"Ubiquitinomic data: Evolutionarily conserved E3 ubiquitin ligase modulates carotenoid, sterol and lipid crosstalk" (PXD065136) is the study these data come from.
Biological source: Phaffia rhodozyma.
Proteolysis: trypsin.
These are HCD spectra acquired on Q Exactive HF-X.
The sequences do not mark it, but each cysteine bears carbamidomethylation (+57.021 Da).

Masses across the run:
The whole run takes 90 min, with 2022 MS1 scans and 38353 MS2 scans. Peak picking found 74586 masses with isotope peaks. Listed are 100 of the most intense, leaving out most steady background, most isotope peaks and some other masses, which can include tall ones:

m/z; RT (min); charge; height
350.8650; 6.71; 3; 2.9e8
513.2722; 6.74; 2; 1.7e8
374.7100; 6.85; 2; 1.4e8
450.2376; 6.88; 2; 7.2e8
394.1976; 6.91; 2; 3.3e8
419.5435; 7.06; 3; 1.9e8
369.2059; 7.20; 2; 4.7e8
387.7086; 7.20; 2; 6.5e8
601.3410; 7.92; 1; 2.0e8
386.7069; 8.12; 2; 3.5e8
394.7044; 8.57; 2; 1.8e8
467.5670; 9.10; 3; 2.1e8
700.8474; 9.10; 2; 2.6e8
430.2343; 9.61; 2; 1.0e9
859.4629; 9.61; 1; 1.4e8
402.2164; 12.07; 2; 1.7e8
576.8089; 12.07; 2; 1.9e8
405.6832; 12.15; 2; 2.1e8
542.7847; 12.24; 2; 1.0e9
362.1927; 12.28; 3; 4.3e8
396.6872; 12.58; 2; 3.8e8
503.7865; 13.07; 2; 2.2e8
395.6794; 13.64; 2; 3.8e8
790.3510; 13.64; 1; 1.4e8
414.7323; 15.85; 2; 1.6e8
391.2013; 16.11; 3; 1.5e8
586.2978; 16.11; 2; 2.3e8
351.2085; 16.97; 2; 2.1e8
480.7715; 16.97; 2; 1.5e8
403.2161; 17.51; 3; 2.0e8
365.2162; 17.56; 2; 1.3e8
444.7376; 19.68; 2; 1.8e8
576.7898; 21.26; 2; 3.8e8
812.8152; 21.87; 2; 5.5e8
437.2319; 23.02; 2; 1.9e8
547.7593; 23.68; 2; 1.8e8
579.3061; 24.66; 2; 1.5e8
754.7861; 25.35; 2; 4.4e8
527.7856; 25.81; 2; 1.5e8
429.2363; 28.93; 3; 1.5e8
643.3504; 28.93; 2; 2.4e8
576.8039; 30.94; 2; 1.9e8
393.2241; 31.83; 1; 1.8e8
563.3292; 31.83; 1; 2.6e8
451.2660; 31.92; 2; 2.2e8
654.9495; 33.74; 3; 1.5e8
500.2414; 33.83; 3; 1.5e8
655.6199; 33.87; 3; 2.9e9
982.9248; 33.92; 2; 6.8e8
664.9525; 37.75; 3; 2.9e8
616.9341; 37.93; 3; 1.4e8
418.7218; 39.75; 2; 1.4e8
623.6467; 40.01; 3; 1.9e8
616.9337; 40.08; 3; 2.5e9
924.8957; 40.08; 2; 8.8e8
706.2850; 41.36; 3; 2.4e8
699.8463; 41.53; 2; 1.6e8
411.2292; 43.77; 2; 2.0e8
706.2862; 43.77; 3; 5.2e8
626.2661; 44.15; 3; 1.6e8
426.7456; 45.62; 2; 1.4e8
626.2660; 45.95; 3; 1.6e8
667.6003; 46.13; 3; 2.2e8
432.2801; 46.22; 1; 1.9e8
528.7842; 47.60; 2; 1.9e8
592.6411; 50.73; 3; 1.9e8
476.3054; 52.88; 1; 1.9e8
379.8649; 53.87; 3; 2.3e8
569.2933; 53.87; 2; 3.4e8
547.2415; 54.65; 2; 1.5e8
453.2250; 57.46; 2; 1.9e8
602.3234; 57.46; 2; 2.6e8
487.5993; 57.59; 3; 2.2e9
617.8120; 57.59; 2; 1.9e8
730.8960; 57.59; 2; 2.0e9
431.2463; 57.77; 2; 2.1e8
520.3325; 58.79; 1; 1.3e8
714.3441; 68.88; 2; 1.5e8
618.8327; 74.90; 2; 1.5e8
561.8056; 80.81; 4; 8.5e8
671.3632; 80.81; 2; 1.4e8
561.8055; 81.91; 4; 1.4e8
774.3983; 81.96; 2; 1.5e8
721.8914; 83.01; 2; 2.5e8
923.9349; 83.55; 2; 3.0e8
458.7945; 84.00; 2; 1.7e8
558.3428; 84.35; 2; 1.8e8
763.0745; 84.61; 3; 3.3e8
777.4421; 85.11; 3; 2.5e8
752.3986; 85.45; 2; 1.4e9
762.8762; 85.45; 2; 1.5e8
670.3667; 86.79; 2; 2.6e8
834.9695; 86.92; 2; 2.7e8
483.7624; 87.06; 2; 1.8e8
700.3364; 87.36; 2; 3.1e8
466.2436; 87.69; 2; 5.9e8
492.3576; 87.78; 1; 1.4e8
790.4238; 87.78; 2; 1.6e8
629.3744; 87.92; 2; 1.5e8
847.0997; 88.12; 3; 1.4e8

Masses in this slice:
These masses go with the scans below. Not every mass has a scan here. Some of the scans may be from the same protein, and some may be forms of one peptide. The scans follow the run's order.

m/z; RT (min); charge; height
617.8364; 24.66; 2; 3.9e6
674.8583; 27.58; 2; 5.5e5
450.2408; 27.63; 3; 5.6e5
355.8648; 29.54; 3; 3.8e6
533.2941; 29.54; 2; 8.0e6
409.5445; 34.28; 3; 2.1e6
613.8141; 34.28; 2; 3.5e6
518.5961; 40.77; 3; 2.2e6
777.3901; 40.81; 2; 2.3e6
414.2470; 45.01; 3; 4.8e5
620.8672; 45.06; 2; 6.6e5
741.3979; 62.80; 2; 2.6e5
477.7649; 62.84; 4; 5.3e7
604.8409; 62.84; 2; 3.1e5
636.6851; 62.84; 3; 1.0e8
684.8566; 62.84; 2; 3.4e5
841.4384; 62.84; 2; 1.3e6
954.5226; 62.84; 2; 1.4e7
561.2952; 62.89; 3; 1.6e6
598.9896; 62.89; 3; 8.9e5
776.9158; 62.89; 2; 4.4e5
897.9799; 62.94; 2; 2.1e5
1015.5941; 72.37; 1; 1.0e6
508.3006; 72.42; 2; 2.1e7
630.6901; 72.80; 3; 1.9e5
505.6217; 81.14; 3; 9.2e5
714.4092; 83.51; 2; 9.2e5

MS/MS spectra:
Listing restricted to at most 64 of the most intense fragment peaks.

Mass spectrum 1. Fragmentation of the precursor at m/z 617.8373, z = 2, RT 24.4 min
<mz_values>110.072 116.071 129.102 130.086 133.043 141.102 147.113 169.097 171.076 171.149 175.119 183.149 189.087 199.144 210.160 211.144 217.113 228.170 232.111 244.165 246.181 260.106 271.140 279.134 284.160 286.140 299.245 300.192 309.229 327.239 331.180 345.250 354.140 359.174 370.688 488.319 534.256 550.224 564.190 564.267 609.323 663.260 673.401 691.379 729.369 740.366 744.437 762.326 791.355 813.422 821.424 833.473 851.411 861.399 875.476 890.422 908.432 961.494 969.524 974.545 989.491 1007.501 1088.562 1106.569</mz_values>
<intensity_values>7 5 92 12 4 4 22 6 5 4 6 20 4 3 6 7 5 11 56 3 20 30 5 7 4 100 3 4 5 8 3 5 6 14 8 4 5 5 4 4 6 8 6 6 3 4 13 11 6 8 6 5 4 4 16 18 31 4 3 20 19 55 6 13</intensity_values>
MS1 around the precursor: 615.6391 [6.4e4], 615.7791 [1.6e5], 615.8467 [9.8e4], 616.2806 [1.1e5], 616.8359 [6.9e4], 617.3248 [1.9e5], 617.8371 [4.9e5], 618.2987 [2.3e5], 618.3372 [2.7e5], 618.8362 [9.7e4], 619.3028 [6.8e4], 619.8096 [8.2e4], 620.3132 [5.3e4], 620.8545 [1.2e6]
Marked peaks:
y1 147.113
y2 246.181
y3 345.250
y6 691.379
y7 851.411
y8 908.432
y9 1007.501
y10 1106.569
b2 228.170
b3 327.239
b7 791.355
b8 890.422
b9 989.491
b10 1088.562
y1-H2O 129.102
y1-NH3 130.086
b2-H2O 210.160
b2-NH3 211.144
b3-H2O 309.229
a3 299.245
a9 961.494
p-NH3++ 609.323
internal CVV 359.174
immonium C(cam) 133.043
Proposed peptides: {"KVVGCSCVVVK": "99%"}

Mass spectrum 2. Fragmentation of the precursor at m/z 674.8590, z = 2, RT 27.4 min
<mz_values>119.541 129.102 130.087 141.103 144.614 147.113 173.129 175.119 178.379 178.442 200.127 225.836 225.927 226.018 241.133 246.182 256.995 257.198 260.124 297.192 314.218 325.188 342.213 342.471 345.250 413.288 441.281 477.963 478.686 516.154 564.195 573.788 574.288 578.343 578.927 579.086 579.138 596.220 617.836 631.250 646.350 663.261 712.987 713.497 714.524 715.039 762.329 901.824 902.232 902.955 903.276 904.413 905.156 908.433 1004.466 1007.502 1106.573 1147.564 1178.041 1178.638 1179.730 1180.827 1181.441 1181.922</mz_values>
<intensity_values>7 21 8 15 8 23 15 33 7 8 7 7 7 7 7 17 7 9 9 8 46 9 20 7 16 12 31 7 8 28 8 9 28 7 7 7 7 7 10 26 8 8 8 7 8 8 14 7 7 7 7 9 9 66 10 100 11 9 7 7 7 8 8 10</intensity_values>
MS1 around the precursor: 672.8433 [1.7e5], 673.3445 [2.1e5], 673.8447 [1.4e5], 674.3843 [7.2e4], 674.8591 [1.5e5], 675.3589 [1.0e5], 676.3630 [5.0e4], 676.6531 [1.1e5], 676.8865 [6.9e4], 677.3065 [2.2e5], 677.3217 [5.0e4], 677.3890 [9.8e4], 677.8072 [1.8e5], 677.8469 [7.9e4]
Compared with scan 1, the neutral mass is about 114.04 Da heavier. The peaks in common include that scan's y1, y2, y3, y8, y9 and y10. Moved by the same mass: scan 1's b2 to 342.213, b3 to 441.281, b8 to 1004.466.
Marked peaks:
y1 147.113
y2 246.182
y3 345.250
y8 908.433
y9 1007.502
y10 1106.573
b2 342.213
b3 441.281
b8 1004.466
y1-H2O 129.102
y1-NH3 130.087
b2-NH3 325.188
a2 314.218
a3 413.288
Proposed peptides: {"K[GG]VVGCSCVVVK": "99%"}

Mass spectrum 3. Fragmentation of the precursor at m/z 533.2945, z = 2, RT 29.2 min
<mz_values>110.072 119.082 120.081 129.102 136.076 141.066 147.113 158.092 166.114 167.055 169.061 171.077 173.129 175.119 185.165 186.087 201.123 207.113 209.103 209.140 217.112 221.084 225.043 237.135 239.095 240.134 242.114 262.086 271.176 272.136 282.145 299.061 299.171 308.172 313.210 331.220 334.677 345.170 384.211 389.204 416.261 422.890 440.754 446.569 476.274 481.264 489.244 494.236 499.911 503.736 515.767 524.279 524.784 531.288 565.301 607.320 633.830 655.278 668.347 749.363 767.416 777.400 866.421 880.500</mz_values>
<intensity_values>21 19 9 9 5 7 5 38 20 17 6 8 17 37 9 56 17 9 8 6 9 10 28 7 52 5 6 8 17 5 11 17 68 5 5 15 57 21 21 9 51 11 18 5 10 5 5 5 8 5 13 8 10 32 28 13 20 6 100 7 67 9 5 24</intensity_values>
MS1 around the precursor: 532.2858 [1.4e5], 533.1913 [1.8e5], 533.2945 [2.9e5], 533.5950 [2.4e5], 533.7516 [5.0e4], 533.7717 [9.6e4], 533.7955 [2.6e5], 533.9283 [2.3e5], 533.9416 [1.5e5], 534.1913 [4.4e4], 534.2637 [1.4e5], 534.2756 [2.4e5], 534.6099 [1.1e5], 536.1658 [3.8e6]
Marked peaks:
y1 175.119
y4 416.261
y5 531.288
y6 668.347
y6++ 334.677
y7 767.416
y7++ 384.211
y8 880.500
y8++ 440.754
y9++ 476.274
b2 186.087
b3 299.171
b2-NH3 169.061
b3-NH3 282.145
b7-H2O++ 345.170
a2 158.092
a3 271.176
p-NH3++ 524.784
internal VH-CO 209.140
internal VH 237.135
immonium H 110.072
Proposed peptides: {"NALVHDGLAR": "99%"}

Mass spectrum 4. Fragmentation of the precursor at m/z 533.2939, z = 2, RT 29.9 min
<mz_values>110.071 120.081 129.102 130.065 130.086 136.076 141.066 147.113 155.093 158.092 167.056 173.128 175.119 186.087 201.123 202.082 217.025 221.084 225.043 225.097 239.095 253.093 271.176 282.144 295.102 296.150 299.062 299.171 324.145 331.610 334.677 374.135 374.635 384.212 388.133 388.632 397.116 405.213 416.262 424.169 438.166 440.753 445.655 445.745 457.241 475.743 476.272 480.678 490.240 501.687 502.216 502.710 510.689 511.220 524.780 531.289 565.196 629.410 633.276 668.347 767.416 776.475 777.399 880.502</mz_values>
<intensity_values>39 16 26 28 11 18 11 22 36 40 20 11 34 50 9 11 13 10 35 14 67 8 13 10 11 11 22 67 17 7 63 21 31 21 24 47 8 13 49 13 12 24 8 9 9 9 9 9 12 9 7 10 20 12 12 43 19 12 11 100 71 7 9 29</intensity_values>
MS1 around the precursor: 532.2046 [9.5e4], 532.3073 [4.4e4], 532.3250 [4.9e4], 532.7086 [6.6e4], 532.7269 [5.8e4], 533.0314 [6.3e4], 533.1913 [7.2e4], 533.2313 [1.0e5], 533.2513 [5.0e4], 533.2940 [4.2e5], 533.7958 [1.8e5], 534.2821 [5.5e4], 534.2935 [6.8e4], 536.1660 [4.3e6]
The same precursor as scan 3. The peaks in common include that scan's y5, y6, y6++, y7, y7++, y8, y8++ and y9++.
Marked peaks:
y1 175.119
y4 416.262
y5 531.289
y6 668.347
y6++ 334.677
y7 767.416
y7++ 384.212
y8 880.502
y8++ 440.753
y9++ 476.272
b2 186.087
b3 299.171
b3-NH3 282.144
a2 158.092
a3 271.176
p-NH3++ 524.780
internal HD-CO 225.097
internal HD 253.093
immonium H 110.071
Proposed peptides: {"NALVHDGLAR": "99%"}

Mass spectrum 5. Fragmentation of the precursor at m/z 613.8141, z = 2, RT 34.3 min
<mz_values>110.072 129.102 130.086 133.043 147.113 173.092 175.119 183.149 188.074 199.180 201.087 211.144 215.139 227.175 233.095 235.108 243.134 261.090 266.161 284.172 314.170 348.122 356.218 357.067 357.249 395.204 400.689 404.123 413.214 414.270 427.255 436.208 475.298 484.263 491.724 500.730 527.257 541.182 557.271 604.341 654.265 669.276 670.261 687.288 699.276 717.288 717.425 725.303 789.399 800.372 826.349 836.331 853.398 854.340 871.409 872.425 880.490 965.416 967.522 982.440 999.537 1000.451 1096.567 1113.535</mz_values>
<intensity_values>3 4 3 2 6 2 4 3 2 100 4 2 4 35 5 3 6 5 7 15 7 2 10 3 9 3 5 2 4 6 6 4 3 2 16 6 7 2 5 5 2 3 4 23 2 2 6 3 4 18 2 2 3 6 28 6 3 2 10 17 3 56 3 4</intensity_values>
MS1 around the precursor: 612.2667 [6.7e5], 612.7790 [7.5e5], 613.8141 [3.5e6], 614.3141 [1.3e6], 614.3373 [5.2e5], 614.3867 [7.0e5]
Marked peaks:
y1 147.113
y2 284.172
y3 413.214
y4 527.257
y5 687.288
y6 800.372
y6++ 400.689
y7 871.409
y7++ 436.208
y8 1000.451
y8++ 500.730
y9 1113.535
y9++ 557.271
b2 227.175
b3 356.218
b4 427.255
y1-H2O 129.102
y1-NH3 130.086
y2-H2O 266.161
y3-H2O 395.204
y5-H2O 669.276
y5-NH3 670.261
y7-H2O 853.398
y8-H2O 982.440
y8-H2O++ 491.724
a2 199.180
internal EA-CO 173.092
internal EA 201.087
internal IE-CO 215.139
internal IE 243.134
internal IEA 314.170
internal CNE 404.123
internal CNEH 541.182
immonium H 110.072
immonium C(cam) 133.043
Proposed peptides: {"LIEALCNEHK": "99%"}

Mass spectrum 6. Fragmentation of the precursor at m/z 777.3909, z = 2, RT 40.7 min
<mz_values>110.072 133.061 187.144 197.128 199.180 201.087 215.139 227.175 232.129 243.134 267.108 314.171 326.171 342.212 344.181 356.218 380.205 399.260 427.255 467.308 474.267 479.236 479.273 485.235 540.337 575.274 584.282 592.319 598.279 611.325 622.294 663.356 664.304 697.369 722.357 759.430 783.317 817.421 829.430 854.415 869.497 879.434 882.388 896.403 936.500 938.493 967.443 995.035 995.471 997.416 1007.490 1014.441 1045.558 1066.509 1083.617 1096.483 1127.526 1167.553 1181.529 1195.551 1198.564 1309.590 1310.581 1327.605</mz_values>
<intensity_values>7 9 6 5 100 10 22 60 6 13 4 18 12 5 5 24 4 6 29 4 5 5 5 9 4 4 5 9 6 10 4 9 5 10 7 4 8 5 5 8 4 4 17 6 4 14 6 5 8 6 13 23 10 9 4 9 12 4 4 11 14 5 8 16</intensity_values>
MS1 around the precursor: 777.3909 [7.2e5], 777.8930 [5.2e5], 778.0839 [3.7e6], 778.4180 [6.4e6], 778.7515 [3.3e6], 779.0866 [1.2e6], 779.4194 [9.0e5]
Against scan 5, the neutral mass is about 327.15 Da heavier. Recurring here: scan 5's b2, b3 and b4. Moved by the same mass: that scan's y1 to 474.267 (y3 here), y2 to 611.325 (y4 here), y4 to 854.415 (y6 here), y5 to 1014.441 (y7 here), y6 to 1127.526 (y8 here).
Marked peaks:
y1 133.061
y2 232.129
y3 474.267
y4 611.325
y6 854.415
y7 1014.441
y8 1127.526
y9 1198.564
y10 1327.605
y10++ 664.304
b2 227.175
b3 356.218
b4 427.255
b5 540.337
y5-H2O 722.357
y7-NH3 997.416
y9-NH3 1181.529
y10-H2O 1309.590
y10-NH3 1310.581
a2 199.180
a4 399.260
internal EA 201.087
internal IE-CO 215.139
internal IE 243.134
internal EH 267.108
internal IEA 314.171
internal K[GG]V 342.212
internal HK[GG] 380.205
internal HK[GG]V 479.273
immonium H 110.072
Proposed peptides: {"LIEALCNEHK[GG]VN": "99%"}

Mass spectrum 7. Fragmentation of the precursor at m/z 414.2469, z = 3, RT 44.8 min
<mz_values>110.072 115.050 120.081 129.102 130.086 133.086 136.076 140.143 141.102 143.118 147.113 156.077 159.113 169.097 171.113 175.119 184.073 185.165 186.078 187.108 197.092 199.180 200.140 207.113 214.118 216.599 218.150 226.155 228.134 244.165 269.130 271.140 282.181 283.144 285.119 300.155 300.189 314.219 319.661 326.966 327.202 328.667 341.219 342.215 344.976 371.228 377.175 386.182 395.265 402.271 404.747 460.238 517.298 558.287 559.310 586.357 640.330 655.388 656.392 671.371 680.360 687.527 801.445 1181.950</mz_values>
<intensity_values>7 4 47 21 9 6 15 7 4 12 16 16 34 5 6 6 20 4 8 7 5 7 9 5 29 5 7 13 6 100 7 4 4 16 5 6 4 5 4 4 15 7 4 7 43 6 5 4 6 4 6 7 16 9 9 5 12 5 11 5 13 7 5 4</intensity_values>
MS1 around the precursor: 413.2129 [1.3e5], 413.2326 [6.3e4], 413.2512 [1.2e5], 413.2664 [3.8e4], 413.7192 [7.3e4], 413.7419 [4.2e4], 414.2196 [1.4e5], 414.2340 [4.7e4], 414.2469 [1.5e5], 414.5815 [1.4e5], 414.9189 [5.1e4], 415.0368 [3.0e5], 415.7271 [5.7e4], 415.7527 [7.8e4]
Marked peaks:
y1 147.113
y2 244.165
y4 460.238
y5 559.310
y6 801.445
b2 214.118
b3 327.202
y1-H2O 129.102
y1-NH3 130.086
y2-H2O 226.155
b2-NH3 197.092
internal NLI 341.219
internal K[GG]VTD 558.287
Proposed peptides: {"VNLIK[GG]VTDPK": "99%"}

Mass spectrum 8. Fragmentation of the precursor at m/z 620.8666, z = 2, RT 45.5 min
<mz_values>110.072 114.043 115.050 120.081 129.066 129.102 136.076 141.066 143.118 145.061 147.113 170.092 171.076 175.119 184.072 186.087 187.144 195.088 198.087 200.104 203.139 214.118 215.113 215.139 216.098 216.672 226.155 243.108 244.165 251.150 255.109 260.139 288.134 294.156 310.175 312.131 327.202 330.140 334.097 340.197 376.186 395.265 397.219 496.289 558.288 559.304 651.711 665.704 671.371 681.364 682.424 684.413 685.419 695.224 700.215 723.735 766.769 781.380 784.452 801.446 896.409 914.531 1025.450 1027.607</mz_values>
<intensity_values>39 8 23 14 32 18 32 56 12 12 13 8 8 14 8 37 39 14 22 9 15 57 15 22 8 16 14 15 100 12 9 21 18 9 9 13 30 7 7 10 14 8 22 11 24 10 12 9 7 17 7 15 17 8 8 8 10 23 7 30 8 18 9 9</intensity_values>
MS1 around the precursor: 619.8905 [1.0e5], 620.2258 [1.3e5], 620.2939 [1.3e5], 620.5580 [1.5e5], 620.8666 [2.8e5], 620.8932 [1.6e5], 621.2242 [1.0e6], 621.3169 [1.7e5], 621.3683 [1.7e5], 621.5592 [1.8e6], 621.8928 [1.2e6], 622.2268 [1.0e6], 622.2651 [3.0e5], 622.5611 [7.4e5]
The same neutral mass as scan 7, in a different charge state. Recurring here: that scan's b2, b3, y1, y2, y5 and y6.
Marked peaks:
y1 147.113
y2 244.165
y5 559.304
y6 801.446
y7 914.531
y8 1027.607
b2 214.118
b3 327.202
b5 682.424
y1-H2O 129.102
y2-H2O 226.155
b3-NH3 310.175
internal K[GG]VTD 558.288
Proposed peptides: {"VNLIK[GG]VTDPK": "99%"}

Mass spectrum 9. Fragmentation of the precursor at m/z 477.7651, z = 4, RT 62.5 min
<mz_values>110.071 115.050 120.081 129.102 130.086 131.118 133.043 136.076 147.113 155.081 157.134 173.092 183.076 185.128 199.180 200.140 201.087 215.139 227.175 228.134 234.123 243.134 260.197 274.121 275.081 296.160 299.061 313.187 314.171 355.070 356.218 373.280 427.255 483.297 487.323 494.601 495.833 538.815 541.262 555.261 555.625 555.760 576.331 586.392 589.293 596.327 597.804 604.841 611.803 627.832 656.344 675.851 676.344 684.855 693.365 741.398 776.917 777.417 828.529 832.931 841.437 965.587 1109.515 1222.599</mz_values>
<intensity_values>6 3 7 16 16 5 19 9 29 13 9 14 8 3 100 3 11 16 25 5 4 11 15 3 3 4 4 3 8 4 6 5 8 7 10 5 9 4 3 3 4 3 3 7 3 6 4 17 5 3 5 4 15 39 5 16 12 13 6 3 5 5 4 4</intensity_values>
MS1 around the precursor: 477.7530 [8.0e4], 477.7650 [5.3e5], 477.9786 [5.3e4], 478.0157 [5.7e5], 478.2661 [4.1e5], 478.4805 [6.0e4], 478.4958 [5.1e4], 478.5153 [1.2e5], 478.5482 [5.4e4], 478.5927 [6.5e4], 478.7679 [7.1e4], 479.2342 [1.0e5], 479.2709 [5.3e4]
Relative to scan 6, this peptide measures about 354.26 Da heavier. Shared peaks include scan 6's b2, b3 and b4. Moved by the same mass, divided by the ion's charge: scan 6's y1 to 487.323 (y4 here), y2 to 586.392 (y5 here), y3 to 828.529 (y6 here), y4 to 965.587 (y7 here), y10++ to 841.437 (y13++ here).
Marked peaks:
y1 147.113
y2 260.197
y3 373.280
y4 487.323
y5 586.392
y6 828.529
y7 965.587
y7++ 483.297
y9++ 604.841
y10++ 684.855
y11++ 741.398
y11+++ 494.601
y12++ 776.917
y13++ 841.437
b2 227.175
b3 356.218
b4 427.255
y1-H2O 129.102
y1-NH3 130.086
y8-H2O++ 538.815
y9-NH3++ 596.327
y10-H2O++ 675.851
y10-NH3++ 676.344
y13-NH3++ 832.931
a2 199.180
internal AL-CO 157.134
internal EA-CO 173.092
internal EA-H2O 183.076
internal AL 185.128
internal NL-CO 200.140
internal EA 201.087
internal IE-CO 215.139
internal NL 228.134
internal IE 243.134
internal LC 274.121
internal CN 275.081
internal IEA-H2O 296.160
internal IEA 314.171
immonium H 110.071
immonium C(cam) 133.043
y12++ isotope 777.417
Proposed peptides: {"LIEALCNEHK[GG]VNLIK": "99%"}

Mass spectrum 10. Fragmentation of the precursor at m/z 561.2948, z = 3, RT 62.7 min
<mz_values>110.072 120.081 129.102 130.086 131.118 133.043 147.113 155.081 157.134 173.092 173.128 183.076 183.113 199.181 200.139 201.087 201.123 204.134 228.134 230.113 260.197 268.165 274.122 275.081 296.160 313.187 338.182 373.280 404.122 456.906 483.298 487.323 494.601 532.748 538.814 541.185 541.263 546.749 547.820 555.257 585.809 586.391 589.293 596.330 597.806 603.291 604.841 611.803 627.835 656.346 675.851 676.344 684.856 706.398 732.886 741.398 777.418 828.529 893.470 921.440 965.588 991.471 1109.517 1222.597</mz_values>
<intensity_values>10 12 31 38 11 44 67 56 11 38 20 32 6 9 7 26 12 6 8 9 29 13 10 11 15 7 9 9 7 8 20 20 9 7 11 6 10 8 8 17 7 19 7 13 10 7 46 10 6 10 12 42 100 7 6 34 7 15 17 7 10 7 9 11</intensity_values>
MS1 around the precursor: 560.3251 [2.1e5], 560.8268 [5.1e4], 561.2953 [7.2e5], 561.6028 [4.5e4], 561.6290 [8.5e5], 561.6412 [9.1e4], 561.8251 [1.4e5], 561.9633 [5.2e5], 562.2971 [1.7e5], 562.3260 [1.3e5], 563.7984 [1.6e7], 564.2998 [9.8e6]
Compared with scan 9, this peptide measures about 226.17 Da lighter. Shared peaks include scan 9's y5, y6, y7, y7++, y9++, y10++, y11++ and y11+++. Shifted by that mass: that scan's b4 to 201.087 (b2 here).
Marked peaks:
y1 147.113
y2 260.197
y3 373.280
y4 487.323
y5 586.391
y6 828.529
y7 965.588
y7++ 483.298
y8++ 547.820
y9++ 604.841
y10++ 684.856
y10+++ 456.906
y11++ 741.398
y11+++ 494.601
b2 201.087
y1-H2O 129.102
y1-NH3 130.086
y8-H2O++ 538.814
y9-NH3++ 596.330
y10-H2O++ 675.851
y10-NH3++ 676.344
y11-NH3++ 732.886
b2-H2O 183.076
b3-H2O 296.160
a2 173.092
internal NL-CO 200.139
internal NL 228.134
internal LC 274.122
internal CN 275.081
internal CNE 404.122
internal CNEH 541.185
immonium H 110.072
immonium C(cam) 133.043
Proposed peptides: {"EALCNEHK[GG]VNLIK": "99%"}

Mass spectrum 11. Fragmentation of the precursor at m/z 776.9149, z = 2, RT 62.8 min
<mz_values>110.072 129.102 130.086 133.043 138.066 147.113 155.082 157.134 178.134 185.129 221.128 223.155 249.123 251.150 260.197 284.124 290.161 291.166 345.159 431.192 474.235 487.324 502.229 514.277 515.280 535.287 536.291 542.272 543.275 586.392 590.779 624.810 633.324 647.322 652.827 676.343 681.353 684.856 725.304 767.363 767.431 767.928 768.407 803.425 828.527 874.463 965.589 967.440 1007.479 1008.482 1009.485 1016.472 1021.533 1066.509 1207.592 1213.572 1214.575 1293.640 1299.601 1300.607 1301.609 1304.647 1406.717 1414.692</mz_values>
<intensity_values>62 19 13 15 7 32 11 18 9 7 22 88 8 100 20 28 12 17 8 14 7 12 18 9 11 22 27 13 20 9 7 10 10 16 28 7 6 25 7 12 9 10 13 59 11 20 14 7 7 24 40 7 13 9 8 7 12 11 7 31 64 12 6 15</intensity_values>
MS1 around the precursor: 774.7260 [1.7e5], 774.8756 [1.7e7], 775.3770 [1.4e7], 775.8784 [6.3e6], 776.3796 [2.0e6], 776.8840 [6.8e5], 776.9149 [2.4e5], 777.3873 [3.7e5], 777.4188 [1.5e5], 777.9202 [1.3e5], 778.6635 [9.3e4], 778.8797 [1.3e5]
Against scan 10, the neutral mass is about 129.05 Da lighter. The two peak together, so the shorter may have broken off the longer in the ion source. Recurring here: scan 10's y1, y2, y4, y5, y6, y7 and y10++.
Marked peaks:
y1 147.113
y2 260.197
y4 487.324
y5 586.392
y6 828.527
y7 965.589
y10++ 684.856
b2 185.129
b3 345.159
b6 725.304
b7 967.440
b8 1066.509
b9++ 590.779
b10 1293.640
b10++ 647.322
b11 1406.717
y1-H2O 129.102
y1-NH3 130.086
y10-NH3++ 676.343
a2 157.134
p-NH3++ 768.407
immonium H 110.072
immonium C(cam) 133.043
Proposed peptides: {"ALCNEHK[GG]VNLIK": "99%"}

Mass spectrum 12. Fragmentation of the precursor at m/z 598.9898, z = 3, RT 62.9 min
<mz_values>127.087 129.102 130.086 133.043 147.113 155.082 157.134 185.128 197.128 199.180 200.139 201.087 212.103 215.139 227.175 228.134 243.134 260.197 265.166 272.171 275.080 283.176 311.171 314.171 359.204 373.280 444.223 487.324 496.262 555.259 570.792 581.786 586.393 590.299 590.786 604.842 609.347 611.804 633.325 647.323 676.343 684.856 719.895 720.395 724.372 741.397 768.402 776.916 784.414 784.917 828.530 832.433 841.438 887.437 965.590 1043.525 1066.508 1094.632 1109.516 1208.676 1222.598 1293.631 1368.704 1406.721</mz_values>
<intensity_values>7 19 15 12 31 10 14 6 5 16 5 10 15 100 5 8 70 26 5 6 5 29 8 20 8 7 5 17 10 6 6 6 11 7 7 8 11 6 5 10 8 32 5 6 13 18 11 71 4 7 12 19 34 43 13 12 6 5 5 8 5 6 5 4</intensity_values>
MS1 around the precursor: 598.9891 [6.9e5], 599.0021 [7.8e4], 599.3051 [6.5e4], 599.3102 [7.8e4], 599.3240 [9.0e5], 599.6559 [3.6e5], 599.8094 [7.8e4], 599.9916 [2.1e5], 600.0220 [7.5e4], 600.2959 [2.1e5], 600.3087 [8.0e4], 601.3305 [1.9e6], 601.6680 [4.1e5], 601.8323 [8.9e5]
Against scan 9, this peptide measures about 113.08 Da lighter. Shared peaks include that scan's y5, y6, y7, y9++, y10++, y11++, y12++ and y13++. Moved by the same mass: scan 9's b3 to 243.134 (b2 here), b4 to 314.171 (b3 here).
Marked peaks:
y1 147.113
y2 260.197
y3 373.280
y4 487.324
y5 586.393
y6 828.530
y7 965.590
y8 1094.632
y9 1208.676
y9++ 604.842
y10 1368.704
y10++ 684.856
y11++ 741.397
y12++ 776.916
y13++ 841.438
b2 243.134
b3 314.171
y1-H2O 129.102
y1-NH3 130.086
y10-NH3++ 676.343
y12-NH3++ 768.402
y13-H2O++ 832.433
a2 215.139
internal AL-CO 157.134
internal AL 185.128
internal LI-CO 199.180
internal NL-CO 200.139
internal EA 201.087
internal LI 227.175
internal NL 228.134
internal CN 275.080
immonium C(cam) 133.043
Proposed peptides: {"IEALCNEHK[GG]VNLIK": "99%"}

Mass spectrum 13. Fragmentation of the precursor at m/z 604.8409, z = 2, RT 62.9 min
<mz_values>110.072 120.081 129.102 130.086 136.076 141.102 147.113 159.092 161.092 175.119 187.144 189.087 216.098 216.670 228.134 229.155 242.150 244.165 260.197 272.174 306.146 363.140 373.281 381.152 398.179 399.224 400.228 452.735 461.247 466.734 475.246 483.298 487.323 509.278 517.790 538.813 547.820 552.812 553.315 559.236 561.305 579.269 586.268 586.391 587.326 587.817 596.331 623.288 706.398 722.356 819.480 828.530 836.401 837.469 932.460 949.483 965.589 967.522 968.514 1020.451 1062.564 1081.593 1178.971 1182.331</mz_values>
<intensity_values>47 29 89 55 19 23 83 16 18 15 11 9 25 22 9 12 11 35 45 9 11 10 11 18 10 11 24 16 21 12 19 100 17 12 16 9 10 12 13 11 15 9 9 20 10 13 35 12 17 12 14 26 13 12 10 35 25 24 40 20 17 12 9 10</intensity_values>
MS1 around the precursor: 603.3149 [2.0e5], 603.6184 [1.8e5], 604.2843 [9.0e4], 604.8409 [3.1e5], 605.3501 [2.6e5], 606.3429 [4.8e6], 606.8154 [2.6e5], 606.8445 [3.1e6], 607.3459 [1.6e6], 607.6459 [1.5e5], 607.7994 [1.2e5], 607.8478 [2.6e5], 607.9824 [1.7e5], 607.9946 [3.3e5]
Against scan 11, this peptide measures about 344.15 Da lighter. The peaks in common include that scan's y1, y2, y4, y5, y6 and y7. Moved by the same mass, divided by the ion's charge: scan 11's b6 to 381.152 (b3 here), b7 to 623.288 (b4 here), b8 to 722.356 (b5 here), b10 to 949.483 (b7 here), b10++ to 475.246 (b7++ here).
Marked peaks:
y1 147.113
y2 260.197
y3 373.281
y4 487.323
y4++ 244.165
y5 586.391
y6 828.530
y7 965.589
y7++ 483.298
y8++ 547.820
b3 381.152
b4 623.288
b5 722.356
b6 836.401
b7 949.483
b7++ 475.246
b8 1062.564
y1-H2O 129.102
y1-NH3 130.086
y8-H2O++ 538.813
b3-H2O 363.140
b7-NH3 932.460
b7-NH3++ 466.734
a2 216.098
p-NH3++ 596.331
internal NL 228.134
immonium H 110.072
Proposed peptides: {"NEHK[GG]VNLIK": "99%"}

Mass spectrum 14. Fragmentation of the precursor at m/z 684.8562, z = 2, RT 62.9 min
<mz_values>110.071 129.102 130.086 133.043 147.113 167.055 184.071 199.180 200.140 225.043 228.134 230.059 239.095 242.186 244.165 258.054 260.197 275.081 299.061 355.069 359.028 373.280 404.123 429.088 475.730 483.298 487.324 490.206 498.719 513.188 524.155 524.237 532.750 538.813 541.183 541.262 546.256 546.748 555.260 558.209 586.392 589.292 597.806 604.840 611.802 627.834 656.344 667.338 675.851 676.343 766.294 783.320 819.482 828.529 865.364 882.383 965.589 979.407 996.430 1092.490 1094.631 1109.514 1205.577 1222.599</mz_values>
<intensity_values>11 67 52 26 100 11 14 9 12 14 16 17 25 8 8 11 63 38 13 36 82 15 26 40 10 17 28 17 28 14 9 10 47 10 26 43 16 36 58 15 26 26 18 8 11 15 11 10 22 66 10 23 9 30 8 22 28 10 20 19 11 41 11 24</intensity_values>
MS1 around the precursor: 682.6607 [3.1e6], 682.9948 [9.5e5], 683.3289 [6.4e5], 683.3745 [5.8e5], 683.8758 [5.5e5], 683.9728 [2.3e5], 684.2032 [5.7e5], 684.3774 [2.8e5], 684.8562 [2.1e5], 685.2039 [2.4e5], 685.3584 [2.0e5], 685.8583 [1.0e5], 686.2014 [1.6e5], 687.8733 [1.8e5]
Relative to scan 13, this peptide measures about 160.03 Da heavier. The two peak together, so the shorter may have broken off the longer in the ion source. Recurring here: scan 13's y1, y2, y3, y4, y5, y6, y7 and y7++. Shifted by that mass: that scan's b3 to 541.183 (b4 here), b4 to 783.320 (b5 here), b5 to 882.383 (b6 here), b6 to 996.430 (b7 here), b7 to 1109.514 (b8 here).
Marked peaks:
y1 147.113
y2 260.197
y3 373.280
y4 487.324
y5 586.392
y6 828.529
y7 965.589
y7++ 483.298
y8 1094.631
y9++ 604.840
b2 275.081
b3 404.123
b4 541.183
b5 783.320
b6 882.383
b7 996.430
b7++ 498.719
b8 1109.514
b8++ 555.260
b9 1222.599
b9++ 611.802
y1-H2O 129.102
y1-NH3 130.086
y2-H2O 242.186
y8-H2O++ 538.813
b2-NH3 258.054
b4-NH3 524.155
b5-NH3 766.294
b6-NH3 865.364
b7-NH3 979.407
b7-NH3++ 490.206
b8-NH3 1092.490
b8-H2O++ 546.256
b8-NH3++ 546.748
b9-NH3 1205.577
a1 133.043
a4 513.188
p-H2O++ 675.851
p-NH3++ 676.343
internal NL-CO 200.140
internal NL 228.134
immonium H 110.071
Proposed peptides: {"CNEHK[GG]VNLIK": "99%"}

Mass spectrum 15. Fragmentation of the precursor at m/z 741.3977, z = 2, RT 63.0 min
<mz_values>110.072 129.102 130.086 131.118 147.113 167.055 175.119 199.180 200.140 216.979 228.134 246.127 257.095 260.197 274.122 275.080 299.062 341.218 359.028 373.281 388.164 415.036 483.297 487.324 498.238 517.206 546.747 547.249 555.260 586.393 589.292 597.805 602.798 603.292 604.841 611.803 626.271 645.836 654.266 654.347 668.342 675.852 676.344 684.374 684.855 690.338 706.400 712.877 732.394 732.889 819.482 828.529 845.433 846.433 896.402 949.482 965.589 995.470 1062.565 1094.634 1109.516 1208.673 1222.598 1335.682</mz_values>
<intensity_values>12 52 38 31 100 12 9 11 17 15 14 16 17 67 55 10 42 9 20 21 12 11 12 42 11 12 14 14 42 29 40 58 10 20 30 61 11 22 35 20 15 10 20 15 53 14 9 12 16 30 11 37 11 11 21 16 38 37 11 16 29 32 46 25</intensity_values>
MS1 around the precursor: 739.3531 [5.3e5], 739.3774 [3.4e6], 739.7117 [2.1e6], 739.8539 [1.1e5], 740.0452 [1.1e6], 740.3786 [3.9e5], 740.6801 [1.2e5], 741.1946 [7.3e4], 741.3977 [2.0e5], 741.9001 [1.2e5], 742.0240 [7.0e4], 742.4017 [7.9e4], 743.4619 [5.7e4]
Compared with scan 11, the neutral mass is about 71.03 Da lighter. Recurring here: that scan's y1, y2, y4, y5, y6, y7 and y10++. Moved by the same mass, divided by the ion's charge: scan 11's b3 to 274.122 (b2 here), b6 to 654.266 (b5 here), b7 to 896.402 (b6 here), b8 to 995.470 (b7 here), b9++ to 555.260 (b8++ here).
Marked peaks:
y1 147.113
y2 260.197
y3 373.281
y4 487.324
y5 586.393
y6 828.529
y7 965.589
y7++ 483.297
y8 1094.634
y9 1208.673
y9++ 604.841
y10++ 684.855
b2 274.122
b3 388.164
b4 517.206
b5 654.266
b6 896.402
b7 995.470
b7++ 498.238
b8 1109.516
b8++ 555.260
b9 1222.598
b9++ 611.803
b10 1335.682
b10++ 668.342
y1-H2O 129.102
y1-NH3 130.086
y10-H2O++ 675.852
y10-NH3++ 676.344
b8-NH3++ 546.747
b9-H2O++ 602.798
b9-NH3++ 603.292
a2 246.127
a5 626.271
p-H2O++ 732.394
p-NH3++ 732.889
internal NL-CO 200.140
internal NL 228.134
internal CN 275.080
internal NLI 341.218
immonium H 110.072
b8-NH3++ isotope 547.249
Proposed peptides: {"LCNEHK[GG]VNLIK": "99%"}

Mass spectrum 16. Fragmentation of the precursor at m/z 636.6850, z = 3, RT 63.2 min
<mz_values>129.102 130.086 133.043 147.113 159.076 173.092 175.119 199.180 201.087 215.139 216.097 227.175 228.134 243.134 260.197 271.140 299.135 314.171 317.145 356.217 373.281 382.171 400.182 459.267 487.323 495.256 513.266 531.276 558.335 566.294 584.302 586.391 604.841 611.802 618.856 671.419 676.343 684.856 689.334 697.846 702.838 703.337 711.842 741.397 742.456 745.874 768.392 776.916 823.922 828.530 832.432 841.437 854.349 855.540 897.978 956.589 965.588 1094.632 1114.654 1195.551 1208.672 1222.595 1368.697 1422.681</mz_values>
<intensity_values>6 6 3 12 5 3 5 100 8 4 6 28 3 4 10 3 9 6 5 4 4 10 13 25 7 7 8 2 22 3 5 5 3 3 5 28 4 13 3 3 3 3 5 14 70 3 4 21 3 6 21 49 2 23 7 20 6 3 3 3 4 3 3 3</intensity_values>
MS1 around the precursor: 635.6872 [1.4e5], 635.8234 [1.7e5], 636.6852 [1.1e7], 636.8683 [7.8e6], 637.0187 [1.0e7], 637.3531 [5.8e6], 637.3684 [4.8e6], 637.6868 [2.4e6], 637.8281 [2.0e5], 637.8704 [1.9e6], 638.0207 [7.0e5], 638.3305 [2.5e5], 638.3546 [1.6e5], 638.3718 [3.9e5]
Same neutral mass as scan 9, in a different charge state. Recurring here: that scan's y5, y6, y7, y9++, y10++, y11++, y12++ and y13++.
Marked peaks:
y1 147.113
y2 260.197
y3 373.281
y4 487.323
y5 586.391
y6 828.530
y7 965.588
y8 1094.632
y9 1208.672
y9++ 604.841
y10 1368.697
y10++ 684.856
y11++ 741.397
y12++ 776.916
y13++ 841.437
y14++ 897.978
b2 227.175
b3 356.217
b12++ 768.392
y1-H2O 129.102
y1-NH3 130.086
y10-NH3++ 676.343
y13-H2O++ 832.432
a2 199.180
internal EA-CO 173.092
internal EA 201.087
internal IE-CO 215.139
internal NL 228.134
internal IE 243.134
internal IEA 314.171
immonium C(cam) 133.043
Proposed peptides: {"LIEALCNEHK[GG]VNLIK": "99%"}
Probably mixed in: TGGTTIALVGQVR [z=2] - b2 159.076, y1 175.119, b3 216.097, b4 317.145, y4 459.267, b6 531.276, y5 558.335, y6 671.419, y7 742.456, y8 855.540, y9 956.589, y11 1114.654

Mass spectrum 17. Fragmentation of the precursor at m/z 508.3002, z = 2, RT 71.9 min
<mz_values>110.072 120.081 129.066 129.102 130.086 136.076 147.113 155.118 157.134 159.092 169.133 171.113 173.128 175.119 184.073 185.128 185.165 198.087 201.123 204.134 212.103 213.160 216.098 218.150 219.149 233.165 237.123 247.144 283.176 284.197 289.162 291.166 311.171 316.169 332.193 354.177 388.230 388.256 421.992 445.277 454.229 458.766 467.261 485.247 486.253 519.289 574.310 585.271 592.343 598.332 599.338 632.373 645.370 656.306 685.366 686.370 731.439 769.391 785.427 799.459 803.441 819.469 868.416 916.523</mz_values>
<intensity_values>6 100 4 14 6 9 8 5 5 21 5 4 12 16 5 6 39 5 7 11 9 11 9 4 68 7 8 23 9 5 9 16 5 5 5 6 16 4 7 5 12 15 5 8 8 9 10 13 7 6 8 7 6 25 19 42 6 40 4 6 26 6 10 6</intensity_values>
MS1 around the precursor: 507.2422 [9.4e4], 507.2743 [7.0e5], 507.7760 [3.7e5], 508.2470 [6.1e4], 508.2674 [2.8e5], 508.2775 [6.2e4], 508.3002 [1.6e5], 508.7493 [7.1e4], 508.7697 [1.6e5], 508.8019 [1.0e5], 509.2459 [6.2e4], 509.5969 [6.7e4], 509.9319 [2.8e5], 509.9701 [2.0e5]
Marked peaks:
y1 147.113
y2 218.150
y4 388.256
y6 645.370
y8 803.441
y9 916.523
y9++ 458.766
b2 213.160
b7 685.366
y1-H2O 129.102
y1-NH3 130.086
y2-NH3 201.123
y8-H2O 785.427
a2 185.165
immonium W 159.092
Proposed peptides: {"VLGTWAGLAK": "99%"}

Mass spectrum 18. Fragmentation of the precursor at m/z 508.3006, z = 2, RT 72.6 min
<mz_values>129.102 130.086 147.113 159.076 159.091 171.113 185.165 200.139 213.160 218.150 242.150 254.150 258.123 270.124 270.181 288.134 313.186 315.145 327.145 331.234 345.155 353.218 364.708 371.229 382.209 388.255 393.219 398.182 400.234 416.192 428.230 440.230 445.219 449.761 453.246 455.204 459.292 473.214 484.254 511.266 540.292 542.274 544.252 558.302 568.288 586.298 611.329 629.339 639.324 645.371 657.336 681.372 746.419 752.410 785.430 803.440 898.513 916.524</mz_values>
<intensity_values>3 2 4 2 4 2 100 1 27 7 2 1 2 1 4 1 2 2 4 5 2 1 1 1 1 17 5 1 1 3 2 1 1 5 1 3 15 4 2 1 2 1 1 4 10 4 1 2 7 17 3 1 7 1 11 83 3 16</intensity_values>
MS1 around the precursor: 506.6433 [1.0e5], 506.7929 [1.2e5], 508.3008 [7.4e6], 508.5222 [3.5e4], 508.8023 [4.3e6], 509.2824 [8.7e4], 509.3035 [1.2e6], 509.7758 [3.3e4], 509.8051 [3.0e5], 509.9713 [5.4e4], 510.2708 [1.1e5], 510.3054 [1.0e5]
The same precursor as scan 17. The peaks in common include scan 17's b2, y1, y2, y4, y6, y8 and y9.
Marked peaks:
y1 147.113
y2 218.150
y3 331.234
y4 388.255
y5 459.292
y6 645.371
y7 746.419
y8 803.440
y9 916.524
b2 213.160
b3 270.181
b4 371.229
y1-H2O 129.102
y1-NH3 130.086
y2-H2O 200.139
y7-H2O++ 364.708
y8-H2O 785.430
y8-H2O++ 393.219
y9-H2O 898.513
y9-H2O++ 449.761
b4-H2O 353.218
a2 185.165
internal GT 159.076
internal LG 171.113
internal AGL 242.150
internal WA 258.123
internal TW-H2O 270.124
internal TW 288.134
internal AGLA 313.186
internal WAG 315.145
internal GTW-H2O 327.145
internal GTW 345.155
internal GTWA 416.192
internal WAGL 428.230
immonium W 159.091
Proposed peptides: {"VLGTWAGLAK": "99%"}

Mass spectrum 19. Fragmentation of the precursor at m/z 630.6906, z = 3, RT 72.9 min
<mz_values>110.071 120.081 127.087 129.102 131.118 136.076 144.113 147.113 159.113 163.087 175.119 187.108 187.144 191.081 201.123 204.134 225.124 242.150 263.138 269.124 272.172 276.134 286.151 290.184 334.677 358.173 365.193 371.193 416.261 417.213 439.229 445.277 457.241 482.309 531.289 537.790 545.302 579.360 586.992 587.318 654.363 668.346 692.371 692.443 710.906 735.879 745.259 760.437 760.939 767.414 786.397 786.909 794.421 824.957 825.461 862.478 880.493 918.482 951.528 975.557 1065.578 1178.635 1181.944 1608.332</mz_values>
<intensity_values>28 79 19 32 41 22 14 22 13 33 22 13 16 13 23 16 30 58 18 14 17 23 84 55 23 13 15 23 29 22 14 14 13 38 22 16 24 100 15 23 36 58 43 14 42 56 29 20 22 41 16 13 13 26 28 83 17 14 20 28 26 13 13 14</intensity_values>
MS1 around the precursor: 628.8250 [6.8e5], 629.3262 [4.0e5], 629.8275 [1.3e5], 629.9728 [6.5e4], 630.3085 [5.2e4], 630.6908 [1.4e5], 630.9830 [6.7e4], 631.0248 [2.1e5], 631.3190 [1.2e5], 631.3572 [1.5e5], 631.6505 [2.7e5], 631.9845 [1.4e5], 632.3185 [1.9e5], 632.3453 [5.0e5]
Compared with scan 3, the neutral mass is about 824.48 Da heavier. The peaks in common include that scan's y1, y4, y5, y6, y6++, y7 and y8.
Marked peaks:
y1 175.119
y4 416.261
y5 531.289
y6 668.346
y6++ 334.677
y7 767.414
y8 880.493
y9 951.528
y10 1065.578
y11++ 654.363
y12++ 710.906
y13++ 760.437
y14++ 824.957
b2 242.150
b3 371.193
b2-NH3 225.124
immonium H 110.071
y13++ isotope 760.939
y14++ isotope 825.461
Proposed peptides: {"LQEVLK[GG]NALVHDGLAR": "99%"}

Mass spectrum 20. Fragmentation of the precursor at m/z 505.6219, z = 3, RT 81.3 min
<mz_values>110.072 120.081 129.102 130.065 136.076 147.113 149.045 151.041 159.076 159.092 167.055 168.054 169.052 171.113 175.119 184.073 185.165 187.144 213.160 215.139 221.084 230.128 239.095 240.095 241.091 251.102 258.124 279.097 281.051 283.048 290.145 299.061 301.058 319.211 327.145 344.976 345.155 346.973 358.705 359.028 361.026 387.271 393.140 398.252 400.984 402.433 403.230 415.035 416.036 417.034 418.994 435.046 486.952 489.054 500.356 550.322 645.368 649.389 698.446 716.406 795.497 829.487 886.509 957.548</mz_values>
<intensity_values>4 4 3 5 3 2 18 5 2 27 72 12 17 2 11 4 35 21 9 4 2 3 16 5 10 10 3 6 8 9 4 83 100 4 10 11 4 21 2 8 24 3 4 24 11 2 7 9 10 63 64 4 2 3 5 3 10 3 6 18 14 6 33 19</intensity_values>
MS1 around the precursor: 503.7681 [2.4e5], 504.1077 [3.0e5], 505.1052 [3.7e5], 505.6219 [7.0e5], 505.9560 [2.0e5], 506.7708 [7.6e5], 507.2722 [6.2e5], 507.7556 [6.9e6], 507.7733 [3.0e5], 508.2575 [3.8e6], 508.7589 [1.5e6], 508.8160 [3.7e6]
Marked peaks:
y1 175.119
y2 290.145
y3 403.230
y4 645.368
y5 716.406
y5++ 358.705
y6 829.487
y7 886.509
y8 957.548
b2 213.160
a2 185.165
immonium W 159.092
Proposed peptides: {"VLGTWAGLAK[GG]IDR picked at isotope +1": "99%"}

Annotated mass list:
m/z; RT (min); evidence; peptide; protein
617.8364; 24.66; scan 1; KVVGCSCVVVK; 40S ribosomal protein S12 (A0A0F7SMC9)
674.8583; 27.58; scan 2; K[GG]VVGCSCVVVK; 40S ribosomal protein S12 (A0A0F7SMC9)
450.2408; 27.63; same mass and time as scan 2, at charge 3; K[GG]VVGCSCVVVK; 40S ribosomal protein S12 (A0A0F7SMC9)
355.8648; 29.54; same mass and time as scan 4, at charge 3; NALVHDGLAR; 40S ribosomal protein S12 (A0A0F7SMC9)
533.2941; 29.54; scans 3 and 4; NALVHDGLAR; 40S ribosomal protein S12 (A0A0F7SMC9)
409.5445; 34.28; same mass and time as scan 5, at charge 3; LIEALCNEHK; 40S ribosomal protein S12 (A0A0F7SMC9)
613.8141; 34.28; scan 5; LIEALCNEHK; 40S ribosomal protein S12 (A0A0F7SMC9)
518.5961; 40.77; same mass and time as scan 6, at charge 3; LIEALCNEHK[GG]VN; 40S ribosomal protein S12 (A0A0F7SMC9)
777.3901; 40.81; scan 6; LIEALCNEHK[GG]VN; 40S ribosomal protein S12 (A0A0F7SMC9)
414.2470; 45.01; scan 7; VNLIK[GG]VTDPK; 40S ribosomal protein S12 (A0A0F7SMC9)
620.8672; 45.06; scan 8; VNLIK[GG]VTDPK; 40S ribosomal protein S12 (A0A0F7SMC9)
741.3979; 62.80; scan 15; LCNEHK[GG]VNLIK; 40S ribosomal protein S12 (A0A0F7SMC9)
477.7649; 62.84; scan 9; LIEALCNEHK[GG]VNLIK; 40S ribosomal protein S12 (A0A0F7SMC9)
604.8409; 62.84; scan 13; NEHK[GG]VNLIK; 40S ribosomal protein S12 (A0A0F7SMC9)
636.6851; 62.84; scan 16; LIEALCNEHK[GG]VNLIK; 40S ribosomal protein S12 (A0A0F7SMC9)
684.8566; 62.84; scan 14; CNEHK[GG]VNLIK; 40S ribosomal protein S12 (A0A0F7SMC9)
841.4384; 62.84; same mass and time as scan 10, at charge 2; EALCNEHK[GG]VNLIK; 40S ribosomal protein S12 (A0A0F7SMC9)
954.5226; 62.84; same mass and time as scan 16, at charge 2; LIEALCNEHK[GG]VNLIK; 40S ribosomal protein S12 (A0A0F7SMC9)
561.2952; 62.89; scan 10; EALCNEHK[GG]VNLIK; 40S ribosomal protein S12 (A0A0F7SMC9)
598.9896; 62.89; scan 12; IEALCNEHK[GG]VNLIK; 40S ribosomal protein S12 (A0A0F7SMC9)
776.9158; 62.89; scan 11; ALCNEHK[GG]VNLIK; 40S ribosomal protein S12 (A0A0F7SMC9)
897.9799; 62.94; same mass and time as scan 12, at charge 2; IEALCNEHK[GG]VNLIK; 40S ribosomal protein S12 (A0A0F7SMC9)
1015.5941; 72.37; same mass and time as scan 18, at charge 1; VLGTWAGLAK; 40S ribosomal protein S12 (A0A0F7SMC9)
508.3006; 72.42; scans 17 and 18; VLGTWAGLAK; 40S ribosomal protein S12 (A0A0F7SMC9)
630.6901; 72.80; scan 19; LQEVLK[GG]NALVHDGLAR; 40S ribosomal protein S12 (A0A0F7SMC9)
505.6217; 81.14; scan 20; VLGTWAGLAK[GG]IDR picked at isotope +1; 40S ribosomal protein S12 (A0A0F7SMC9)
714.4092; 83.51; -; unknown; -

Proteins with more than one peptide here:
- Scans 1, 2, 3, 4, 5, 6, 7, 8, 9, 10, 11, 12, 13, 14, 15, 16, 17, 18, 19 and 20: 15 peptides of 40S ribosomal protein S12 (A0A0F7SMC9, Phaffia rhodozyma). These scans cover residues 34-49, 80-112 and 118-128 of its 147 residues.